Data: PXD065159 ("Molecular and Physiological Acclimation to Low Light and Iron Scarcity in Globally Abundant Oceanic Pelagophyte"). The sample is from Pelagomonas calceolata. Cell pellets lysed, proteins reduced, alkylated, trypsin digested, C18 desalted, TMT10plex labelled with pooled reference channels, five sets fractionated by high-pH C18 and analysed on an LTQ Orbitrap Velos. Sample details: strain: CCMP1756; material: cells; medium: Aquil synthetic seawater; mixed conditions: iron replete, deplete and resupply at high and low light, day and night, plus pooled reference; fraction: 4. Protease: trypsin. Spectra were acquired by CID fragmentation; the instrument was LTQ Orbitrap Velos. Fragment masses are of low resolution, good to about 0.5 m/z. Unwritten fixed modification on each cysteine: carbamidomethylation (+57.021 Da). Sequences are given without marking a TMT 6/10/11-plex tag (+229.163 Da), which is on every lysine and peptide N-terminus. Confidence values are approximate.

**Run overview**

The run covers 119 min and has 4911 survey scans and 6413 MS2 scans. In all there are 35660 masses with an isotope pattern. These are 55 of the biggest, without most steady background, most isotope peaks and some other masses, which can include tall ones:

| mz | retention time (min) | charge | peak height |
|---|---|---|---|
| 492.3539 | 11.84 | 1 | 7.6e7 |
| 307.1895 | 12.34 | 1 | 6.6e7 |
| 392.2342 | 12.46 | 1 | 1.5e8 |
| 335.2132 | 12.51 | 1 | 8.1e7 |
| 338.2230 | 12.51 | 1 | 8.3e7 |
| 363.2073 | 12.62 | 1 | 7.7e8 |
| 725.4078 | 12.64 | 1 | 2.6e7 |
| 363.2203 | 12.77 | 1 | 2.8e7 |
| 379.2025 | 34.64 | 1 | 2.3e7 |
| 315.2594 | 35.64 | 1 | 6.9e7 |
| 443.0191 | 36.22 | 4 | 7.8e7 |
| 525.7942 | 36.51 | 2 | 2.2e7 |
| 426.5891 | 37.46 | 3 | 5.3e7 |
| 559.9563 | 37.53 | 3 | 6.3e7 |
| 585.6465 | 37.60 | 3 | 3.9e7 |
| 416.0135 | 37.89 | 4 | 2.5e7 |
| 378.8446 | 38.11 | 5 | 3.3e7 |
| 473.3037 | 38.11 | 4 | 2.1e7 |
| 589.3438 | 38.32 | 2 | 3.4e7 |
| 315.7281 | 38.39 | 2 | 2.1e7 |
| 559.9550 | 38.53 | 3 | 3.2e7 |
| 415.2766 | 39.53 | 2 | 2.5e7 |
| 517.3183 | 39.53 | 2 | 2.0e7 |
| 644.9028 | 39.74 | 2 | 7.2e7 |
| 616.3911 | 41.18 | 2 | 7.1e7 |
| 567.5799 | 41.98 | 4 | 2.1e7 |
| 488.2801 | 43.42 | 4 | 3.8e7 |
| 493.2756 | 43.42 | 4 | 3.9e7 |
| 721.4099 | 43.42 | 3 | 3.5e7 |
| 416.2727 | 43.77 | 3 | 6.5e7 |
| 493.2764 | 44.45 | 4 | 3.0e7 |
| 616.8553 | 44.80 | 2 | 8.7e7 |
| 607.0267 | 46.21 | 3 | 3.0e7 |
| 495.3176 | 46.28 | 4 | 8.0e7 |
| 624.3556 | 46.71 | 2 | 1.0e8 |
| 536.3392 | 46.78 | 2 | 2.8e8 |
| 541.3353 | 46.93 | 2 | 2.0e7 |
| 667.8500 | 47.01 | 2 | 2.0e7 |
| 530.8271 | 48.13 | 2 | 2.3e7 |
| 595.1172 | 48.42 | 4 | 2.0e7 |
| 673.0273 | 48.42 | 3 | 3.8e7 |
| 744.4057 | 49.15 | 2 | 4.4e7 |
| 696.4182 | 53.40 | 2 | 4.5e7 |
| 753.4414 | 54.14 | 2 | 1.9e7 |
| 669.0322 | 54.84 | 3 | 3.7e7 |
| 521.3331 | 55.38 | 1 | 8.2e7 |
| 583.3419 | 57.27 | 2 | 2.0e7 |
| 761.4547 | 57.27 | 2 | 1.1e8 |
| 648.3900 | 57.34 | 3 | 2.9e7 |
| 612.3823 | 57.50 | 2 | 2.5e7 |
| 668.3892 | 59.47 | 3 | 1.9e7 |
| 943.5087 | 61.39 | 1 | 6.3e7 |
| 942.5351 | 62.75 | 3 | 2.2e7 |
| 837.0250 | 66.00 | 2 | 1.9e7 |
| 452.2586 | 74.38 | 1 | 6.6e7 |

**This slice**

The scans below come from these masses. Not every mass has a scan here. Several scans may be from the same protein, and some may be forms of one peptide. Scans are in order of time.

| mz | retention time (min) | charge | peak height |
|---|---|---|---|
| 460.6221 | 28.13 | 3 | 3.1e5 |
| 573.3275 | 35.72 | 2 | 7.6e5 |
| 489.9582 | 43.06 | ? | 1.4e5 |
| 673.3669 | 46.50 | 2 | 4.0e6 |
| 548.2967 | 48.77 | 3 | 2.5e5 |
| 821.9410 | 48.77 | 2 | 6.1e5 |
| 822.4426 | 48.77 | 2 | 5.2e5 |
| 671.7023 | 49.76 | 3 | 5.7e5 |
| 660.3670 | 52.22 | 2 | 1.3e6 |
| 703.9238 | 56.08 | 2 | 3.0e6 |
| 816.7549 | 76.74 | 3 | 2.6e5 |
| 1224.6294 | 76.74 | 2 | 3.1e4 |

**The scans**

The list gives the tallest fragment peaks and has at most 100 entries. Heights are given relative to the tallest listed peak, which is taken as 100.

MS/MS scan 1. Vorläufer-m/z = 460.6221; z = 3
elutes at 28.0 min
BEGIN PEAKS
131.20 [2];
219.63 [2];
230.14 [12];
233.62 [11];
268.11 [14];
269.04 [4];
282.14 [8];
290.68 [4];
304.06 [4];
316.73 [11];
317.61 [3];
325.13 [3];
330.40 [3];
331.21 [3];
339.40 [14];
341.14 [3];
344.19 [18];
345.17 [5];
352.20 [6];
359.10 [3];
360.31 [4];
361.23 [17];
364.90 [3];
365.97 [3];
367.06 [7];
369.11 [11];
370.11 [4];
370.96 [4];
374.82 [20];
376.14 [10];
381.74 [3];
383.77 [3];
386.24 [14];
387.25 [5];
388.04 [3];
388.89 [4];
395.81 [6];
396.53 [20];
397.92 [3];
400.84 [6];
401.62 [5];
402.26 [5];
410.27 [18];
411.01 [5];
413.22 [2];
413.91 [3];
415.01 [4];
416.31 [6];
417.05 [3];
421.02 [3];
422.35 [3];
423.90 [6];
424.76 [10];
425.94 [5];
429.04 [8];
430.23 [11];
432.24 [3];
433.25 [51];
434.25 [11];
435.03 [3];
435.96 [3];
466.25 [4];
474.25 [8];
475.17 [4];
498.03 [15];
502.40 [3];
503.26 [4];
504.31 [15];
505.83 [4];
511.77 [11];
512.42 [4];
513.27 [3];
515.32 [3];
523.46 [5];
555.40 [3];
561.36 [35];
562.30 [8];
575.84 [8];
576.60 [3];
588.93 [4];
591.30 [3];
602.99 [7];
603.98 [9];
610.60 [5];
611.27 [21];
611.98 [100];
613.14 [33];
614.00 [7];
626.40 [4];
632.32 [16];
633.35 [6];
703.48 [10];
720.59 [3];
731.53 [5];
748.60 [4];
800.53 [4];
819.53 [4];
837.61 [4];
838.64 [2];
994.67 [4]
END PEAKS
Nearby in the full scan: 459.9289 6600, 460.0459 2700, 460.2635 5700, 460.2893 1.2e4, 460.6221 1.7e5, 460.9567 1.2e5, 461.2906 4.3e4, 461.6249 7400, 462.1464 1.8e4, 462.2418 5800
Marked peaks: 316.73 y5++, 339.40 b4++, 352.20 y6++, 374.82 b5++, 376.14 y1, 386.24 b1, 387.25 b1 M+1, 410.27 b6++, 430.23 b7-NH3++ or b7-H2O++, 433.25 y2, 434.25 y2 M+1, 474.25 b8++, 498.03 y9++, 504.31 y3, 561.36 y4, 632.32 y5, 633.35 y5 M+1, 703.48 y6, 800.53 y7, 819.53 b6
Match: RPPPAAGAGK [0.99]
Source protein: Uncharacterized protein (PECAL_3P17870, A0A8J2SR19)

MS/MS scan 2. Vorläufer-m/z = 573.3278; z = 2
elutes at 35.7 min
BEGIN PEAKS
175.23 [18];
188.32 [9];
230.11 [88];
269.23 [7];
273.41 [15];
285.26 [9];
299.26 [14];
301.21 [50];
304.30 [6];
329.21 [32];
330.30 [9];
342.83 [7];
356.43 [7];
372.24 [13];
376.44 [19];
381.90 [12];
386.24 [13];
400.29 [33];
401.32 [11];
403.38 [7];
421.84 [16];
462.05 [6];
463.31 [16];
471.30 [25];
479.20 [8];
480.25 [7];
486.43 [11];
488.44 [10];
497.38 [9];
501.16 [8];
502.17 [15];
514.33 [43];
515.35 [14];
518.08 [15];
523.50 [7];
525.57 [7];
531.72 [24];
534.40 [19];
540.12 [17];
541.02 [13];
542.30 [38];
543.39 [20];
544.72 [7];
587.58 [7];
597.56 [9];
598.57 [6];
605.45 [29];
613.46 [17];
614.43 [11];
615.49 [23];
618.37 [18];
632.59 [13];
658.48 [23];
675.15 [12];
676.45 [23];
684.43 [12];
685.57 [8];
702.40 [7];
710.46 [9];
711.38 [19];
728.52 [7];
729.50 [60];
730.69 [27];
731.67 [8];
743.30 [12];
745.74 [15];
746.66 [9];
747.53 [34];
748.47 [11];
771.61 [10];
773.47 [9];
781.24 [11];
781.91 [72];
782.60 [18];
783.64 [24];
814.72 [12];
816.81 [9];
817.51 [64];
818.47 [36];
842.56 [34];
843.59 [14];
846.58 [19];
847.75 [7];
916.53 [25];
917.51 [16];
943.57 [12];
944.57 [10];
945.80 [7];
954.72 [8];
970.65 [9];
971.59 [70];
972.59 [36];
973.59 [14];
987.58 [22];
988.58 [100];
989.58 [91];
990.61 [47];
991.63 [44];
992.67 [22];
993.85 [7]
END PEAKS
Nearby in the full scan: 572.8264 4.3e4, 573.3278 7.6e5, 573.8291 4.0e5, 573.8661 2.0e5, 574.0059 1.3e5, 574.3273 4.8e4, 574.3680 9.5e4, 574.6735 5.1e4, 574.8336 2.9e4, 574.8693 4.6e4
Marked peaks: 175.23 y1, 301.21 a1, 304.30 y2, 329.21 b1, 386.24 b2, 400.29 y3-NH3 or y7-H2O++, 486.43 a3, 497.38 b3-NH3, 514.33 b3, 515.35 b3 M+1, 615.49 b4, 729.50 b5, 730.69 b5 M+1, 817.51 y7, 818.47 y7 M+1, 842.56 b6, 843.59 b6 M+1, 954.72 b7-NH3, 971.59 b7, 972.59 b7 M+1
Match: VGQTNLER [0.90]
Source protein: NADH dehydrogenase [ubiquinone] 1 alpha subcomplex subunit 13 (PECAL_2P24760, A0A8J2WX44)

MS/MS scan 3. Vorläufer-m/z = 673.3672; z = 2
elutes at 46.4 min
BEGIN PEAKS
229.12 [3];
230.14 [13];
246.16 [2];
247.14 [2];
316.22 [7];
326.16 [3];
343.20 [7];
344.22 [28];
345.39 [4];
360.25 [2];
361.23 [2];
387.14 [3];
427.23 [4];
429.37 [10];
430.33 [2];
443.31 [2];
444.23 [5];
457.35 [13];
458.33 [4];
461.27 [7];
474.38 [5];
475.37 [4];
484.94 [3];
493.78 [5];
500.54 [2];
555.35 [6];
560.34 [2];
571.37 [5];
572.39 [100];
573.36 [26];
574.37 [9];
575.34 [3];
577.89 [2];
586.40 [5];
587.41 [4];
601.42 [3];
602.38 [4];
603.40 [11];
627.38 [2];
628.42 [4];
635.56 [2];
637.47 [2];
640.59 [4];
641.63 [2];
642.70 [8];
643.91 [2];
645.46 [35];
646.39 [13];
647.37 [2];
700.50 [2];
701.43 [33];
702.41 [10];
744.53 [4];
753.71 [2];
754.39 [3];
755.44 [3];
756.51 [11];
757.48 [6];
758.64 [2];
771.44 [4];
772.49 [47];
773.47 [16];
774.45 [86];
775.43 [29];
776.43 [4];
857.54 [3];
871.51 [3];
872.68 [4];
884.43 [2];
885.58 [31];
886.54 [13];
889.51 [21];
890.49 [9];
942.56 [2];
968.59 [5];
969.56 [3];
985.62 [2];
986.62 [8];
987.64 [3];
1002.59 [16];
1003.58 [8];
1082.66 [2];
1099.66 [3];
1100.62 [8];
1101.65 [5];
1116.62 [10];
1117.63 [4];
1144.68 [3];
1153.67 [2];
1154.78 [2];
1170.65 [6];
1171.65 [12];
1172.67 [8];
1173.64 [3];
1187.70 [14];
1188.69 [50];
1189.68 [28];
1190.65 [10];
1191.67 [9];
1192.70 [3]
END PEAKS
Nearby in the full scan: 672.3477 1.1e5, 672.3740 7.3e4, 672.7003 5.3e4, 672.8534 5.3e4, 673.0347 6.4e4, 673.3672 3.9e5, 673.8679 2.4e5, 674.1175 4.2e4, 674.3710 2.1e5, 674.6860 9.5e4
Marked peaks: 246.16 y2, 316.22 a1, 343.20 y3-NH3, 344.22 b1, 360.25 y3, 429.37 a2, 443.31 y4-H2O, 457.35 b2, 458.33 b2 M+1, 461.27 y4, 555.35 b3-NH3, 572.39 b3, 573.36 b3 M+1, 574.37 y5, 575.34 y5 M+1, 627.38 y6-H2O, 628.42 y6-NH3, 645.46 y6, 646.39 y6 M+1, 701.43 b4, 702.41 b4 M+1, 754.39 b5-H2O, 755.44 b5-NH3, 756.51 y7-H2O, 772.49 b5, 773.47 b5 M+1, 774.45 y7, 775.43 y7 M+1, 857.54 a6, 871.51 y8-H2O, 885.58 b6, 886.54 b6 M+1, 889.51 y8, 890.49 y8 M+1, 968.59 b7-H2O, 986.62 b7, 987.64 b7 M+1, 1002.59 y9, 1003.58 y9 M+1, 1082.66 b8-H2O, 1100.62 b8, 1101.65 b8 M+1, 1153.67 b9-H2O, 1171.65 b9, 1172.67 b9 M+1
Match: NLDEAITNAR [0.99]
Source protein: Uncharacterized protein (PECAL_4P07620, A0A8J2WZ99)

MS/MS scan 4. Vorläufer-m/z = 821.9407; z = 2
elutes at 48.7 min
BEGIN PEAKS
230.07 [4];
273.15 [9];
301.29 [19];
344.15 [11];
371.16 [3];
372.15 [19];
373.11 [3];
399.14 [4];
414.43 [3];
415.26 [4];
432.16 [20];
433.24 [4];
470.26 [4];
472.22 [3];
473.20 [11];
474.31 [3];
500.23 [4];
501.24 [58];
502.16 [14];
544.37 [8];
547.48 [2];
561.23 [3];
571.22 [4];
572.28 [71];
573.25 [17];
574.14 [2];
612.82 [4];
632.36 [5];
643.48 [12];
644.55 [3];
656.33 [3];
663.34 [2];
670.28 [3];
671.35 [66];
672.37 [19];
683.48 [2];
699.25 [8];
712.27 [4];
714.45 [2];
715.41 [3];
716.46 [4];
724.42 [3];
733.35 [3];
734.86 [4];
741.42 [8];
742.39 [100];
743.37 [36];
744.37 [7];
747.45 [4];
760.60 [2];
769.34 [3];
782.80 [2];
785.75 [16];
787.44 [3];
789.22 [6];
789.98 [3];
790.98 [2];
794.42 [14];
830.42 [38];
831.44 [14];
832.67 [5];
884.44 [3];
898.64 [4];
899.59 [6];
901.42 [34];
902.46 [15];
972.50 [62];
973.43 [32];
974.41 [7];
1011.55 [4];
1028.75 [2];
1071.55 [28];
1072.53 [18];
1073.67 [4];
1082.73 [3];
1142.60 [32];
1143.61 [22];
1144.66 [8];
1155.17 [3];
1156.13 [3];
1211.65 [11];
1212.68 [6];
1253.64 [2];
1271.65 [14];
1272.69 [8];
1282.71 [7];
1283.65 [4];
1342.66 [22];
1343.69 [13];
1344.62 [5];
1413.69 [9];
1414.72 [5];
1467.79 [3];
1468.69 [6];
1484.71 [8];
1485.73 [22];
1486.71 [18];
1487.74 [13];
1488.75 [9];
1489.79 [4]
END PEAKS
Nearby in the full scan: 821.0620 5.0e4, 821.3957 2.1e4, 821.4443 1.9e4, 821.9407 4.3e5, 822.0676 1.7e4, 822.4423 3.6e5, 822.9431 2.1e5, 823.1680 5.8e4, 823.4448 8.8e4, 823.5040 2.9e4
Marked peaks: 273.15 a1, 301.29 b1, 344.15 y2-NH3 or a2, 372.15 b2, 373.11 b2 M+1, 415.26 y3-NH3, 432.16 y3, 433.24 y3 M+1, 473.20 a3, 501.24 b3, 502.16 b3 M+1, 544.37 a4, 561.23 y4, 572.28 b4, 573.25 b4 M+1, 632.36 y5, 671.35 b5, 672.37 b5 M+1, 714.45 a6, 715.41 y6-H2O, 724.42 b6-H2O, 733.35 y6, 742.39 b6, 743.37 b6 M+1, 830.42 y7, 831.44 y7 M+1, 884.44 y8-NH3, 901.42 y8, 902.46 y8 M+1, 972.50 y9, 973.43 y9 M+1, 1011.55 b9, 1071.55 y10, 1072.53 y10 M+1, 1142.60 y11, 1143.61 y11 M+1, 1211.65 b11, 1212.68 b11 M+1, 1253.64 y12-H2O, 1271.65 y12, 1272.69 y12 M+1, 1282.71 b12, 1283.65 b12 M+1, 1342.66 y13, 1343.69 y13 M+1, 1468.69 b13
Match: AAEAVAAPTAEAWR [0.99]
Source protein: Uncharacterized protein (PECAL_3P17870, A0A8J2SR19)

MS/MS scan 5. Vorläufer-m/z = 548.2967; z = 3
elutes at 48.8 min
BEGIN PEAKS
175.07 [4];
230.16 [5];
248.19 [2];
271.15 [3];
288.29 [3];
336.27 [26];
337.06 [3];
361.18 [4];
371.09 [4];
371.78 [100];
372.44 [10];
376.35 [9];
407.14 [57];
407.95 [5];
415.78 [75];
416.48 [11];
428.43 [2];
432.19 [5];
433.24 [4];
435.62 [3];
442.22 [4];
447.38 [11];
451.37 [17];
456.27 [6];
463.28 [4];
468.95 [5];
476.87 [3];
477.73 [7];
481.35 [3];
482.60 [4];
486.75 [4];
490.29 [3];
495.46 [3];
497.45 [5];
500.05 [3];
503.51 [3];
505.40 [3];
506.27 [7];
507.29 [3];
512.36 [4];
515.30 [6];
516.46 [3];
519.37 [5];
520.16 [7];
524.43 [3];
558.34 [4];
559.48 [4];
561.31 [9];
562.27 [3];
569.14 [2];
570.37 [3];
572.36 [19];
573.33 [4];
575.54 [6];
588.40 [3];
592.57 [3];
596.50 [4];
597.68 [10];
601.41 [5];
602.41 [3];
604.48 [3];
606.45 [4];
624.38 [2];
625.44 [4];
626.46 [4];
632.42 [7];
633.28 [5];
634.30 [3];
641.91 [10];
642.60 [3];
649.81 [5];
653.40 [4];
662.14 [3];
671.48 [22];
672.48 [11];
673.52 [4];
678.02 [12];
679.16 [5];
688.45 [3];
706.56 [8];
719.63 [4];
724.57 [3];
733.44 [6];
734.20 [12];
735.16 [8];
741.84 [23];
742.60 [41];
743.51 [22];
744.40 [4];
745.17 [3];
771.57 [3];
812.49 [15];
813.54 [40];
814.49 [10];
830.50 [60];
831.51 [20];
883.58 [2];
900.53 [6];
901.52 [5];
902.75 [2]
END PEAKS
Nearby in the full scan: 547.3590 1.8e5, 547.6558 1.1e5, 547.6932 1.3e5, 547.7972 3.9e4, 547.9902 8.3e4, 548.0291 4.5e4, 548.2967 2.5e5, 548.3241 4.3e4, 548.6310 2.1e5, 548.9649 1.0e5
Same neutral mass as scan 4, at another charge and at about the same time. Shared peaks include scan 4's b2, b4, b5, b6, y4, y5, y6 and y7.
Marked peaks: 336.27 b5++, 361.18 y2, 371.78 b6++, 372.44 b2, 407.14 b7++, 415.78 y7++, 451.37 y8++, 561.31 y4, 562.27 y4 M+1, 572.36 b4, 573.33 b4 M+1, 597.68 b11-H2O++, 632.42 y5, 641.91 b12++, 671.48 b5, 672.48 b5 M+1, 733.44 y6, 742.60 b6, 743.51 b6 M+1, 812.49 y7-H2O, 813.54 b7, 814.49 b7 M+1, 830.50 y7, 831.51 y7 M+1
Match: AAEAVAAPTAEAWR [0.99]
Source protein: Uncharacterized protein (PECAL_3P17870, A0A8J2SR19)

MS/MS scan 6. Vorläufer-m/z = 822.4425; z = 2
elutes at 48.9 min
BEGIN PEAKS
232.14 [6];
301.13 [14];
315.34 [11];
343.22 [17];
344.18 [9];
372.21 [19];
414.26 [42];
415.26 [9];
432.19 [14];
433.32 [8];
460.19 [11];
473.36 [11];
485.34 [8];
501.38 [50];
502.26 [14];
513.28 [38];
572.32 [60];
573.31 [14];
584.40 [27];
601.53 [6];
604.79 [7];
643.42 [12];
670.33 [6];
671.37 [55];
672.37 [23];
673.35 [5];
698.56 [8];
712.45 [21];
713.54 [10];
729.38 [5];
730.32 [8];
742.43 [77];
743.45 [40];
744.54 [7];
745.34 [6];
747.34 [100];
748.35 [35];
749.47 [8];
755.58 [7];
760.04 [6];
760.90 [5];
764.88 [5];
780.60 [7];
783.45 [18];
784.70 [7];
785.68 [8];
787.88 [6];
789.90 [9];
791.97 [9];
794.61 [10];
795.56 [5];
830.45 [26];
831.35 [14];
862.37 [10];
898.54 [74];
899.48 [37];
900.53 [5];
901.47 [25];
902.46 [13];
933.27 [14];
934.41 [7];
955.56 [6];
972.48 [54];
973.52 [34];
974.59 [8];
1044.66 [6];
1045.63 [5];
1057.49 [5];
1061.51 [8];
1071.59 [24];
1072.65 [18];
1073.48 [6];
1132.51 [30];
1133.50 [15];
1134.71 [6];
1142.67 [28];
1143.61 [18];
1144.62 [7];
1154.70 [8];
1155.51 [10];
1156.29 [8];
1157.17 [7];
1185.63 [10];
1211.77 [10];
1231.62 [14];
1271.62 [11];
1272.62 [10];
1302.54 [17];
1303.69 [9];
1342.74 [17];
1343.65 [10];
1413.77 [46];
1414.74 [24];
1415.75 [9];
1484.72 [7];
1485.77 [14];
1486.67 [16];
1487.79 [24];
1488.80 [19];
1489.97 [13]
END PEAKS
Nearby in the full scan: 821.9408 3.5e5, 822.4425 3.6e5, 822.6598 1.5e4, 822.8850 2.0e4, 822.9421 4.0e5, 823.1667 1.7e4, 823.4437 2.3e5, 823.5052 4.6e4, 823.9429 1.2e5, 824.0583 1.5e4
Marked peaks: 301.13 b1, 343.22 y2-H2O, 372.21 b2, 414.26 y3-H2O, 432.19 y3, 473.36 a3, 501.38 b3, 502.26 b3 M+1, 572.32 b4, 573.31 b4 M+1, 643.42 a5, 671.37 b5, 672.37 b5 M+1, 742.43 b6, 743.45 b6 M+1, 830.45 y7, 831.35 y7 M+1, 901.47 y8, 902.46 y8 M+1, 955.56 y9-NH3, 972.48 y9, 973.52 y9 M+1, 1071.59 y10, 1072.65 y10 M+1, 1142.67 y11, 1143.61 y11 M+1, 1211.77 b11, 1271.62 y12, 1272.62 y12 M+1, 1342.74 y13, 1343.65 y13 M+1
Match: AAEAVAAPTAEAWR picked at isotope +1 [0.99]
Source protein: Uncharacterized protein (PECAL_3P17870, A0A8J2SR19)

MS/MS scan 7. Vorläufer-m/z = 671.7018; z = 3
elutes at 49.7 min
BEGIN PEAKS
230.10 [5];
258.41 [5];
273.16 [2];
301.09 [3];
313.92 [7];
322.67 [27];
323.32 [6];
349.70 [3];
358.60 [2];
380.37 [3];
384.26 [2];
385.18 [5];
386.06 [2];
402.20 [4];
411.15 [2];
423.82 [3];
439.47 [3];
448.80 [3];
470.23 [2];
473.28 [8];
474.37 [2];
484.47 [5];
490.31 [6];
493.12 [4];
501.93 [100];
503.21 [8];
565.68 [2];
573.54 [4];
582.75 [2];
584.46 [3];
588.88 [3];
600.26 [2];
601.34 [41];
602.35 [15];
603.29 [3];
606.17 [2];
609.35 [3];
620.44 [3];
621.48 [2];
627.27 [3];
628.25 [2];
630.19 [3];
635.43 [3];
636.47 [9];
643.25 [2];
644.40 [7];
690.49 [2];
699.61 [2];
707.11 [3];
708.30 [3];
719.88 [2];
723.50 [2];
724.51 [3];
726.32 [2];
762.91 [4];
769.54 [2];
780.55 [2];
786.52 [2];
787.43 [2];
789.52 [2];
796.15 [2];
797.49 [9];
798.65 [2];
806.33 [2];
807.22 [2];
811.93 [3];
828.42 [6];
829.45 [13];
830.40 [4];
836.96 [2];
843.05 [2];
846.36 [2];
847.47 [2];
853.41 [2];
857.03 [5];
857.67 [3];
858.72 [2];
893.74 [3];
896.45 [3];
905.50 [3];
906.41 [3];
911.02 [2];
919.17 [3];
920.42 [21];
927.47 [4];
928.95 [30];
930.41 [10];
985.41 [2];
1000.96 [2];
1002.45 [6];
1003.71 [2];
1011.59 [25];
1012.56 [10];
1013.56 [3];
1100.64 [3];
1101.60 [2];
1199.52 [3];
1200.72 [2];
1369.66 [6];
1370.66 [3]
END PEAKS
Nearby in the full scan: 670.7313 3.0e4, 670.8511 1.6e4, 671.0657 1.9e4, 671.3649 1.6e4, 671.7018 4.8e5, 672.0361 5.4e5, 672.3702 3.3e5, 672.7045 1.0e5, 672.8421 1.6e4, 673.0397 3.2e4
Marked peaks: 322.67 y5++, 501.93 y9++, 601.34 b4, 602.35 b4 M+1, 644.40 y5, 797.49 b6, 798.65 b6 M+1, 828.42 y7-H2O, 829.45 y7-NH3, 830.40 y7-NH3 M+1, 846.36 y7, 857.03 y16++, 896.45 b7, 920.42 b16++, 1002.45 y9, 1011.59 b8, 1012.56 b8 M+1, 1369.66 b12, 1370.66 b12 M+1
Match: ATAQPVVDGVSDELARR [0.99]
Source protein: Uncharacterized protein (PECAL_3P17870, A0A8J2SR19)

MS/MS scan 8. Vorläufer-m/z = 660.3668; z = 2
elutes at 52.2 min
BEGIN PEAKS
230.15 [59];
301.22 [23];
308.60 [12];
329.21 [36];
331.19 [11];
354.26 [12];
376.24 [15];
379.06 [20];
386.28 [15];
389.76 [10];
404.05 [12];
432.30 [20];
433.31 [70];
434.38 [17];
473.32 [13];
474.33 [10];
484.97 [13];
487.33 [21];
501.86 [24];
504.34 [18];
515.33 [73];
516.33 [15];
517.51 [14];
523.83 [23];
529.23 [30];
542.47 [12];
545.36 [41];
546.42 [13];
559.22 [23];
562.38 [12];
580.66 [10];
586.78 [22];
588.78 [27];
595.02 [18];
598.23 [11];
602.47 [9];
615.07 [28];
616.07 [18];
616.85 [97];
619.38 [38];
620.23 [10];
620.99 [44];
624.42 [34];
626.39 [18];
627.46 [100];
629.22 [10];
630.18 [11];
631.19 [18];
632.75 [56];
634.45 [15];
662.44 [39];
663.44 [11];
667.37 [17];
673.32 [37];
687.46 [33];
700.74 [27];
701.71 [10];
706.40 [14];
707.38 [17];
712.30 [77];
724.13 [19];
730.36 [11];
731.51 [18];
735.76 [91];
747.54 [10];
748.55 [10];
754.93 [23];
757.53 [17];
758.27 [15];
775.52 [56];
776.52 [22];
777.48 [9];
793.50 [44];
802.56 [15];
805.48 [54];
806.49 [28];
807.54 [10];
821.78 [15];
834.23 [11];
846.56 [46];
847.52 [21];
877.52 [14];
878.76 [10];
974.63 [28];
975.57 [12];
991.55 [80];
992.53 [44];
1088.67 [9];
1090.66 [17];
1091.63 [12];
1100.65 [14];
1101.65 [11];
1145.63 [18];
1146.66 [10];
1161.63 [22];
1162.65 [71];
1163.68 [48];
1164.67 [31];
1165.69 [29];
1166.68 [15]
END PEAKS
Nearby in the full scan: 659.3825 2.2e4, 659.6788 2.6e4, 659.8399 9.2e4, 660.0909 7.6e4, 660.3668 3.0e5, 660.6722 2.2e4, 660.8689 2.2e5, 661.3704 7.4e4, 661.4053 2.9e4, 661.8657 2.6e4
Marked peaks: 301.22 a1, 329.21 b1, 386.28 b2, 474.33 y4, 487.33 a3, 515.33 b3, 516.33 b3 M+1, 545.36 y5, 546.42 y5 M+1, 634.45 a4, 662.44 b4, 663.44 b4 M+1, 757.53 b5-H2O, 775.52 b5, 776.52 b5 M+1, 805.48 y7, 806.49 y7 M+1, 846.56 b6, 847.52 b6 M+1, 974.63 b7, 975.57 b7 M+1, 991.55 y9, 992.53 y9 M+1, 1088.67 b8, 1145.63 b9, 1146.66 b9 M+1
Match: VGEFLAQNGR [0.99]
Source protein: Uncharacterized protein (PECAL_1P09660, A0A8J2S7F2)

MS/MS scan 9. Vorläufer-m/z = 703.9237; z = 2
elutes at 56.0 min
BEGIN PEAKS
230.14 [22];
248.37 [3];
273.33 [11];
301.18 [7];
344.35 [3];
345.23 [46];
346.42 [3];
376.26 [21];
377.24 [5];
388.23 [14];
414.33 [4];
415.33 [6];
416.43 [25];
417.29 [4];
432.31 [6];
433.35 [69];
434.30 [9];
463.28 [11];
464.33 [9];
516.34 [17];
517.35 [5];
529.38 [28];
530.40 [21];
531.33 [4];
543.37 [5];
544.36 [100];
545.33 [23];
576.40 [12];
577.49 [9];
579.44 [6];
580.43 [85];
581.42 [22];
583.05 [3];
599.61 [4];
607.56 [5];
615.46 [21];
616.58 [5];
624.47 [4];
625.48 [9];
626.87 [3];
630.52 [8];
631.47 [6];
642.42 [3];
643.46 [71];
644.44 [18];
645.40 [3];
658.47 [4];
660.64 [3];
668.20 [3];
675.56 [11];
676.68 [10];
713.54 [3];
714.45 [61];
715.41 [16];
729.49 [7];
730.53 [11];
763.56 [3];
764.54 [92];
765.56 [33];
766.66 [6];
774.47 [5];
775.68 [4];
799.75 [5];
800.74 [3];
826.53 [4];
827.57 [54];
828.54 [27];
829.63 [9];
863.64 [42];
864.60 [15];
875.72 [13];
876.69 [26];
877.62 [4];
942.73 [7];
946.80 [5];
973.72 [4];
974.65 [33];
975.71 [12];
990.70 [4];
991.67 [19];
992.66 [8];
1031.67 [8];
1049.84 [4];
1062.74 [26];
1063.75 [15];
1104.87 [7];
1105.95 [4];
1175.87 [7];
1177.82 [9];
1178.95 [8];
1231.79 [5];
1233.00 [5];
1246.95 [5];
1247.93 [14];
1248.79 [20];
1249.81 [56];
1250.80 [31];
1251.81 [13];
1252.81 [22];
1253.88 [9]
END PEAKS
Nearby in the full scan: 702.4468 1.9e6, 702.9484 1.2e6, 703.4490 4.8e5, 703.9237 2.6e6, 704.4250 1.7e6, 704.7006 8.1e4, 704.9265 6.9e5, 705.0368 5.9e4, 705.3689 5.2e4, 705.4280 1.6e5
Marked peaks: 345.23 b1, 376.26 y1, 377.24 y1 M+1, 388.23 a2, 415.33 y2-H2O, 416.43 b2 or y2-NH3, 432.31 y6++, 433.35 y2, 434.30 y2 M+1, 516.34 a3, 544.36 b3, 545.33 b3 M+1, 580.43 y3, 581.42 y3 M+1, 615.46 a4, 625.48 b4-H2O, 643.46 b4, 644.44 b4 M+1, 714.45 b5, 715.41 b5 M+1, 764.54 y5, 765.56 y5 M+1, 827.57 b6, 828.54 b6 M+1, 863.64 y6, 864.60 y6 M+1, 974.65 b7, 975.71 b7 M+1, 991.67 y7, 992.66 y7 M+1, 1031.67 b8, 1062.74 y8, 1063.75 y8 M+1
Match: DAQVALFGK [0.99]
Source protein: Uncharacterized protein (PECAL_4P07620, A0A8J2WZ99)

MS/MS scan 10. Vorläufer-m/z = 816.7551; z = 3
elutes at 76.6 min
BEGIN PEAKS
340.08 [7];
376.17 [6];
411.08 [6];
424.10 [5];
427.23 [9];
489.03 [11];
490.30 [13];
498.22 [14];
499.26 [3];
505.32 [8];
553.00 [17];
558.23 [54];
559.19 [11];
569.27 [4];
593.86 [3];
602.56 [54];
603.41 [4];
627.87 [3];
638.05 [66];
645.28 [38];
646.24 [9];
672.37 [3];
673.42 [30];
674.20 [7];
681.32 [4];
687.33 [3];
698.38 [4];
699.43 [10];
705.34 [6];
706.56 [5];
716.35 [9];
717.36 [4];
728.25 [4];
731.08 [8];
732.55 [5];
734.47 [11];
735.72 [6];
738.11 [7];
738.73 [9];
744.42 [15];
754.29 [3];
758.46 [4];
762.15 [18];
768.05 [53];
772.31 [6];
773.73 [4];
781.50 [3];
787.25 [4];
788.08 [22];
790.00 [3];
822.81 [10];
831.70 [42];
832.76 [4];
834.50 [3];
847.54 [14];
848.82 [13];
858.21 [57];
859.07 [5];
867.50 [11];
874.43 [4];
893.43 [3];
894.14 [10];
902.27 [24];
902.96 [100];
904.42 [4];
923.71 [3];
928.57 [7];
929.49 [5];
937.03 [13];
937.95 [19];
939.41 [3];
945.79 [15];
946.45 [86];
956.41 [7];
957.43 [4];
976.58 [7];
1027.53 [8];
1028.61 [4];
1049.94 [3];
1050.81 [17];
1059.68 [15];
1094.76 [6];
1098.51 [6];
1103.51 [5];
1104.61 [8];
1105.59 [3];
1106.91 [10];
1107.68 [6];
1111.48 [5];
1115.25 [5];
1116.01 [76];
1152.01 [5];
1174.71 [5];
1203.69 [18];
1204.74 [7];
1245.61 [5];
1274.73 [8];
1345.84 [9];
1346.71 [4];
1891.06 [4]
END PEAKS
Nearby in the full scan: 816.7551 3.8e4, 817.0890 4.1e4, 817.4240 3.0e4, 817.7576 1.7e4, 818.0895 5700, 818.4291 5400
Marked peaks: 489.03 b6++, 490.30 b2, 553.00 b7++, 558.23 y5, 559.19 y5 M+1, 569.27 b3-H2O, 602.56 b8++, 638.05 b9++, 645.28 y6, 646.24 y6 M+1, 673.42 b10++, 698.38 y7-H2O, 716.35 y7, 717.36 y7 M+1, 731.08 b11++, 734.47 b4, 787.25 y8, 788.08 b12++, 822.81 b13-H2O++ or b13-NH3++, 831.70 b13++, 847.54 b5, 858.21 b14-H2O++, 874.43 y9, 902.96 b15++, 937.03 b16-H2O++, 946.45 b16++, 976.58 b6, 1103.51 y11, 1104.61 b7, 1105.59 b7 M+1, 1116.01 b19++, 1203.69 b8, 1204.74 b8 M+1, 1245.61 y13, 1274.73 b9, 1345.84 b10, 1346.71 b10 M+1, 1891.06 b16
Match: FLPFIEQVAADNSAASPEIAE [0.90]
Source protein: Cyanate lyase C-terminal domain-containing protein (PCAL00307_LOCUS7140, A0A7S3ZS37)

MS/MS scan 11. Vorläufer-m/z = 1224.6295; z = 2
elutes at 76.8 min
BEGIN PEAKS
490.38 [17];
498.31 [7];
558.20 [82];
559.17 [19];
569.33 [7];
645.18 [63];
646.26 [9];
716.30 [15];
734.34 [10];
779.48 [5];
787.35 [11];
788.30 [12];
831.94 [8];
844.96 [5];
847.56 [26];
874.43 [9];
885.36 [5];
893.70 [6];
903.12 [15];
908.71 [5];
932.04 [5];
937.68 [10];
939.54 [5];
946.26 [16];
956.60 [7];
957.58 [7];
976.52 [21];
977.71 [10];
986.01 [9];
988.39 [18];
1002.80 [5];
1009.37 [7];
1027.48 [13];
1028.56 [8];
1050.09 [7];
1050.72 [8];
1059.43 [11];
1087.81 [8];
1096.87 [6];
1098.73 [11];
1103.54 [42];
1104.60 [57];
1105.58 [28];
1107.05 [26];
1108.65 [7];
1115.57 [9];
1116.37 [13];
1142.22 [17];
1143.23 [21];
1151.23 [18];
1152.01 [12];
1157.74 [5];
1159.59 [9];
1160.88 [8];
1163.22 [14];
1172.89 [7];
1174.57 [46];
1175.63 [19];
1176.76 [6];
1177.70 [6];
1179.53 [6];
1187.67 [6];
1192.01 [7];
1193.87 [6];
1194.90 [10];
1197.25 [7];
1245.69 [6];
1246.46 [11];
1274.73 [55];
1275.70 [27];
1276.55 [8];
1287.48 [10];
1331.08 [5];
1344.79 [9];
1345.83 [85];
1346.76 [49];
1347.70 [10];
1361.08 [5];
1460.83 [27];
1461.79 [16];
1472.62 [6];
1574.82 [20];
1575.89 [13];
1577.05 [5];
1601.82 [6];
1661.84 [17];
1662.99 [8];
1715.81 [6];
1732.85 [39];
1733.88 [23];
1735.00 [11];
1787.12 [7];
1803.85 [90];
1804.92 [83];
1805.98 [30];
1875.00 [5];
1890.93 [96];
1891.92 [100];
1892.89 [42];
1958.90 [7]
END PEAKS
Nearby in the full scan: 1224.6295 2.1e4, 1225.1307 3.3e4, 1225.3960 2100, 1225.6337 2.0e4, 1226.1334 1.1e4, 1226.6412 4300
The same neutral mass as scan 10, in a different charge state and at about the same time. The peaks in common include scan 10's b16, y5, y6, y7, y8, y9, y11 and y13.
Marked peaks: 490.38 b2, 558.20 y5, 559.17 y5 M+1, 569.33 b3-H2O, 645.18 y6, 646.26 y6 M+1, 716.30 y7, 734.34 b4, 787.35 y8, 847.56 b5, 874.43 y9, 976.52 b6, 977.71 b6 M+1, 988.39 y10, 1103.54 y11, 1104.60 b7, 1105.58 b7 M+1, 1174.57 y12, 1245.69 y13, 1274.73 b9, 1275.70 b9 M+1, 1344.79 y14, 1345.83 b10, 1346.76 b10 M+1, 1460.83 b11, 1461.79 b11 M+1, 1472.62 y15, 1574.82 b12, 1575.89 b12 M+1, 1601.82 y16, 1661.84 b13, 1662.99 b13 M+1, 1715.81 b14-NH3, 1732.85 b14, 1733.88 b14 M+1, 1803.85 b15, 1804.92 b15 M+1, 1890.93 b16, 1891.92 b16 M+1, 1958.90 y19
Match: FLPFIEQVAADNSAASPEIAE [0.99]
Source protein: Cyanate lyase C-terminal domain-containing protein (PCAL00307_LOCUS7140, A0A7S3ZS37)

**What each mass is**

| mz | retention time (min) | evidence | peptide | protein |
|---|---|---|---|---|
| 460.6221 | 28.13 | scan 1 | RPPPAAGAGK | Uncharacterized protein (A0A8J2SR19) |
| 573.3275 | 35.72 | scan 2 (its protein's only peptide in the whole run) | VGQTNLER | NADH dehydrogenase [ubiquinone] 1 alpha subcomplex subunit 13 (A0A8J2WX44) (rests on one peptide) |
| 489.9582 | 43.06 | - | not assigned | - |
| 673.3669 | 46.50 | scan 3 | NLDEAITNAR | Uncharacterized protein (A0A8J2WZ99) |
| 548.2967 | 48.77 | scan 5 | AAEAVAAPTAEAWR | Uncharacterized protein (A0A8J2SR19) |
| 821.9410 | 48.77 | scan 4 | AAEAVAAPTAEAWR | Uncharacterized protein (A0A8J2SR19) |
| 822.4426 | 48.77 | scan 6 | AAEAVAAPTAEAWR picked at isotope +1 | Uncharacterized protein (A0A8J2SR19) |
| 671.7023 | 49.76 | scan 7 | ATAQPVVDGVSDELARR | Uncharacterized protein (A0A8J2SR19) |
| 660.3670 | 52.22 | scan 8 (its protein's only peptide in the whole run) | VGEFLAQNGR | Uncharacterized protein (A0A8J2S7F2) (rests on one peptide) |
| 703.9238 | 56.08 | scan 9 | DAQVALFGK | Uncharacterized protein (A0A8J2WZ99) |
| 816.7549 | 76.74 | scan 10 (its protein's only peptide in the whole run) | FLPFIEQVAADNSAASPEIAE | Cyanate lyase C-terminal domain-containing protein (A0A7S3ZS37) (rests on one peptide) |
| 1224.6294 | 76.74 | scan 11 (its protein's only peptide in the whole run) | FLPFIEQVAADNSAASPEIAE | Cyanate lyase C-terminal domain-containing protein (A0A7S3ZS37) (rests on one peptide) |

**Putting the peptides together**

- Scans 1, 4, 5, 6 and 7: 3 peptides of Uncharacterized protein (PECAL_3P17870, A0A8J2SR19). These scans cover residues 71-84, 211-227 and 371-380 of its 419 residues.
- Scans 3 and 9: 2 peptides of Uncharacterized protein (PECAL_4P07620, A0A8J2WZ99). These scans cover residues 166-174 and 272-281 of its 285 residues.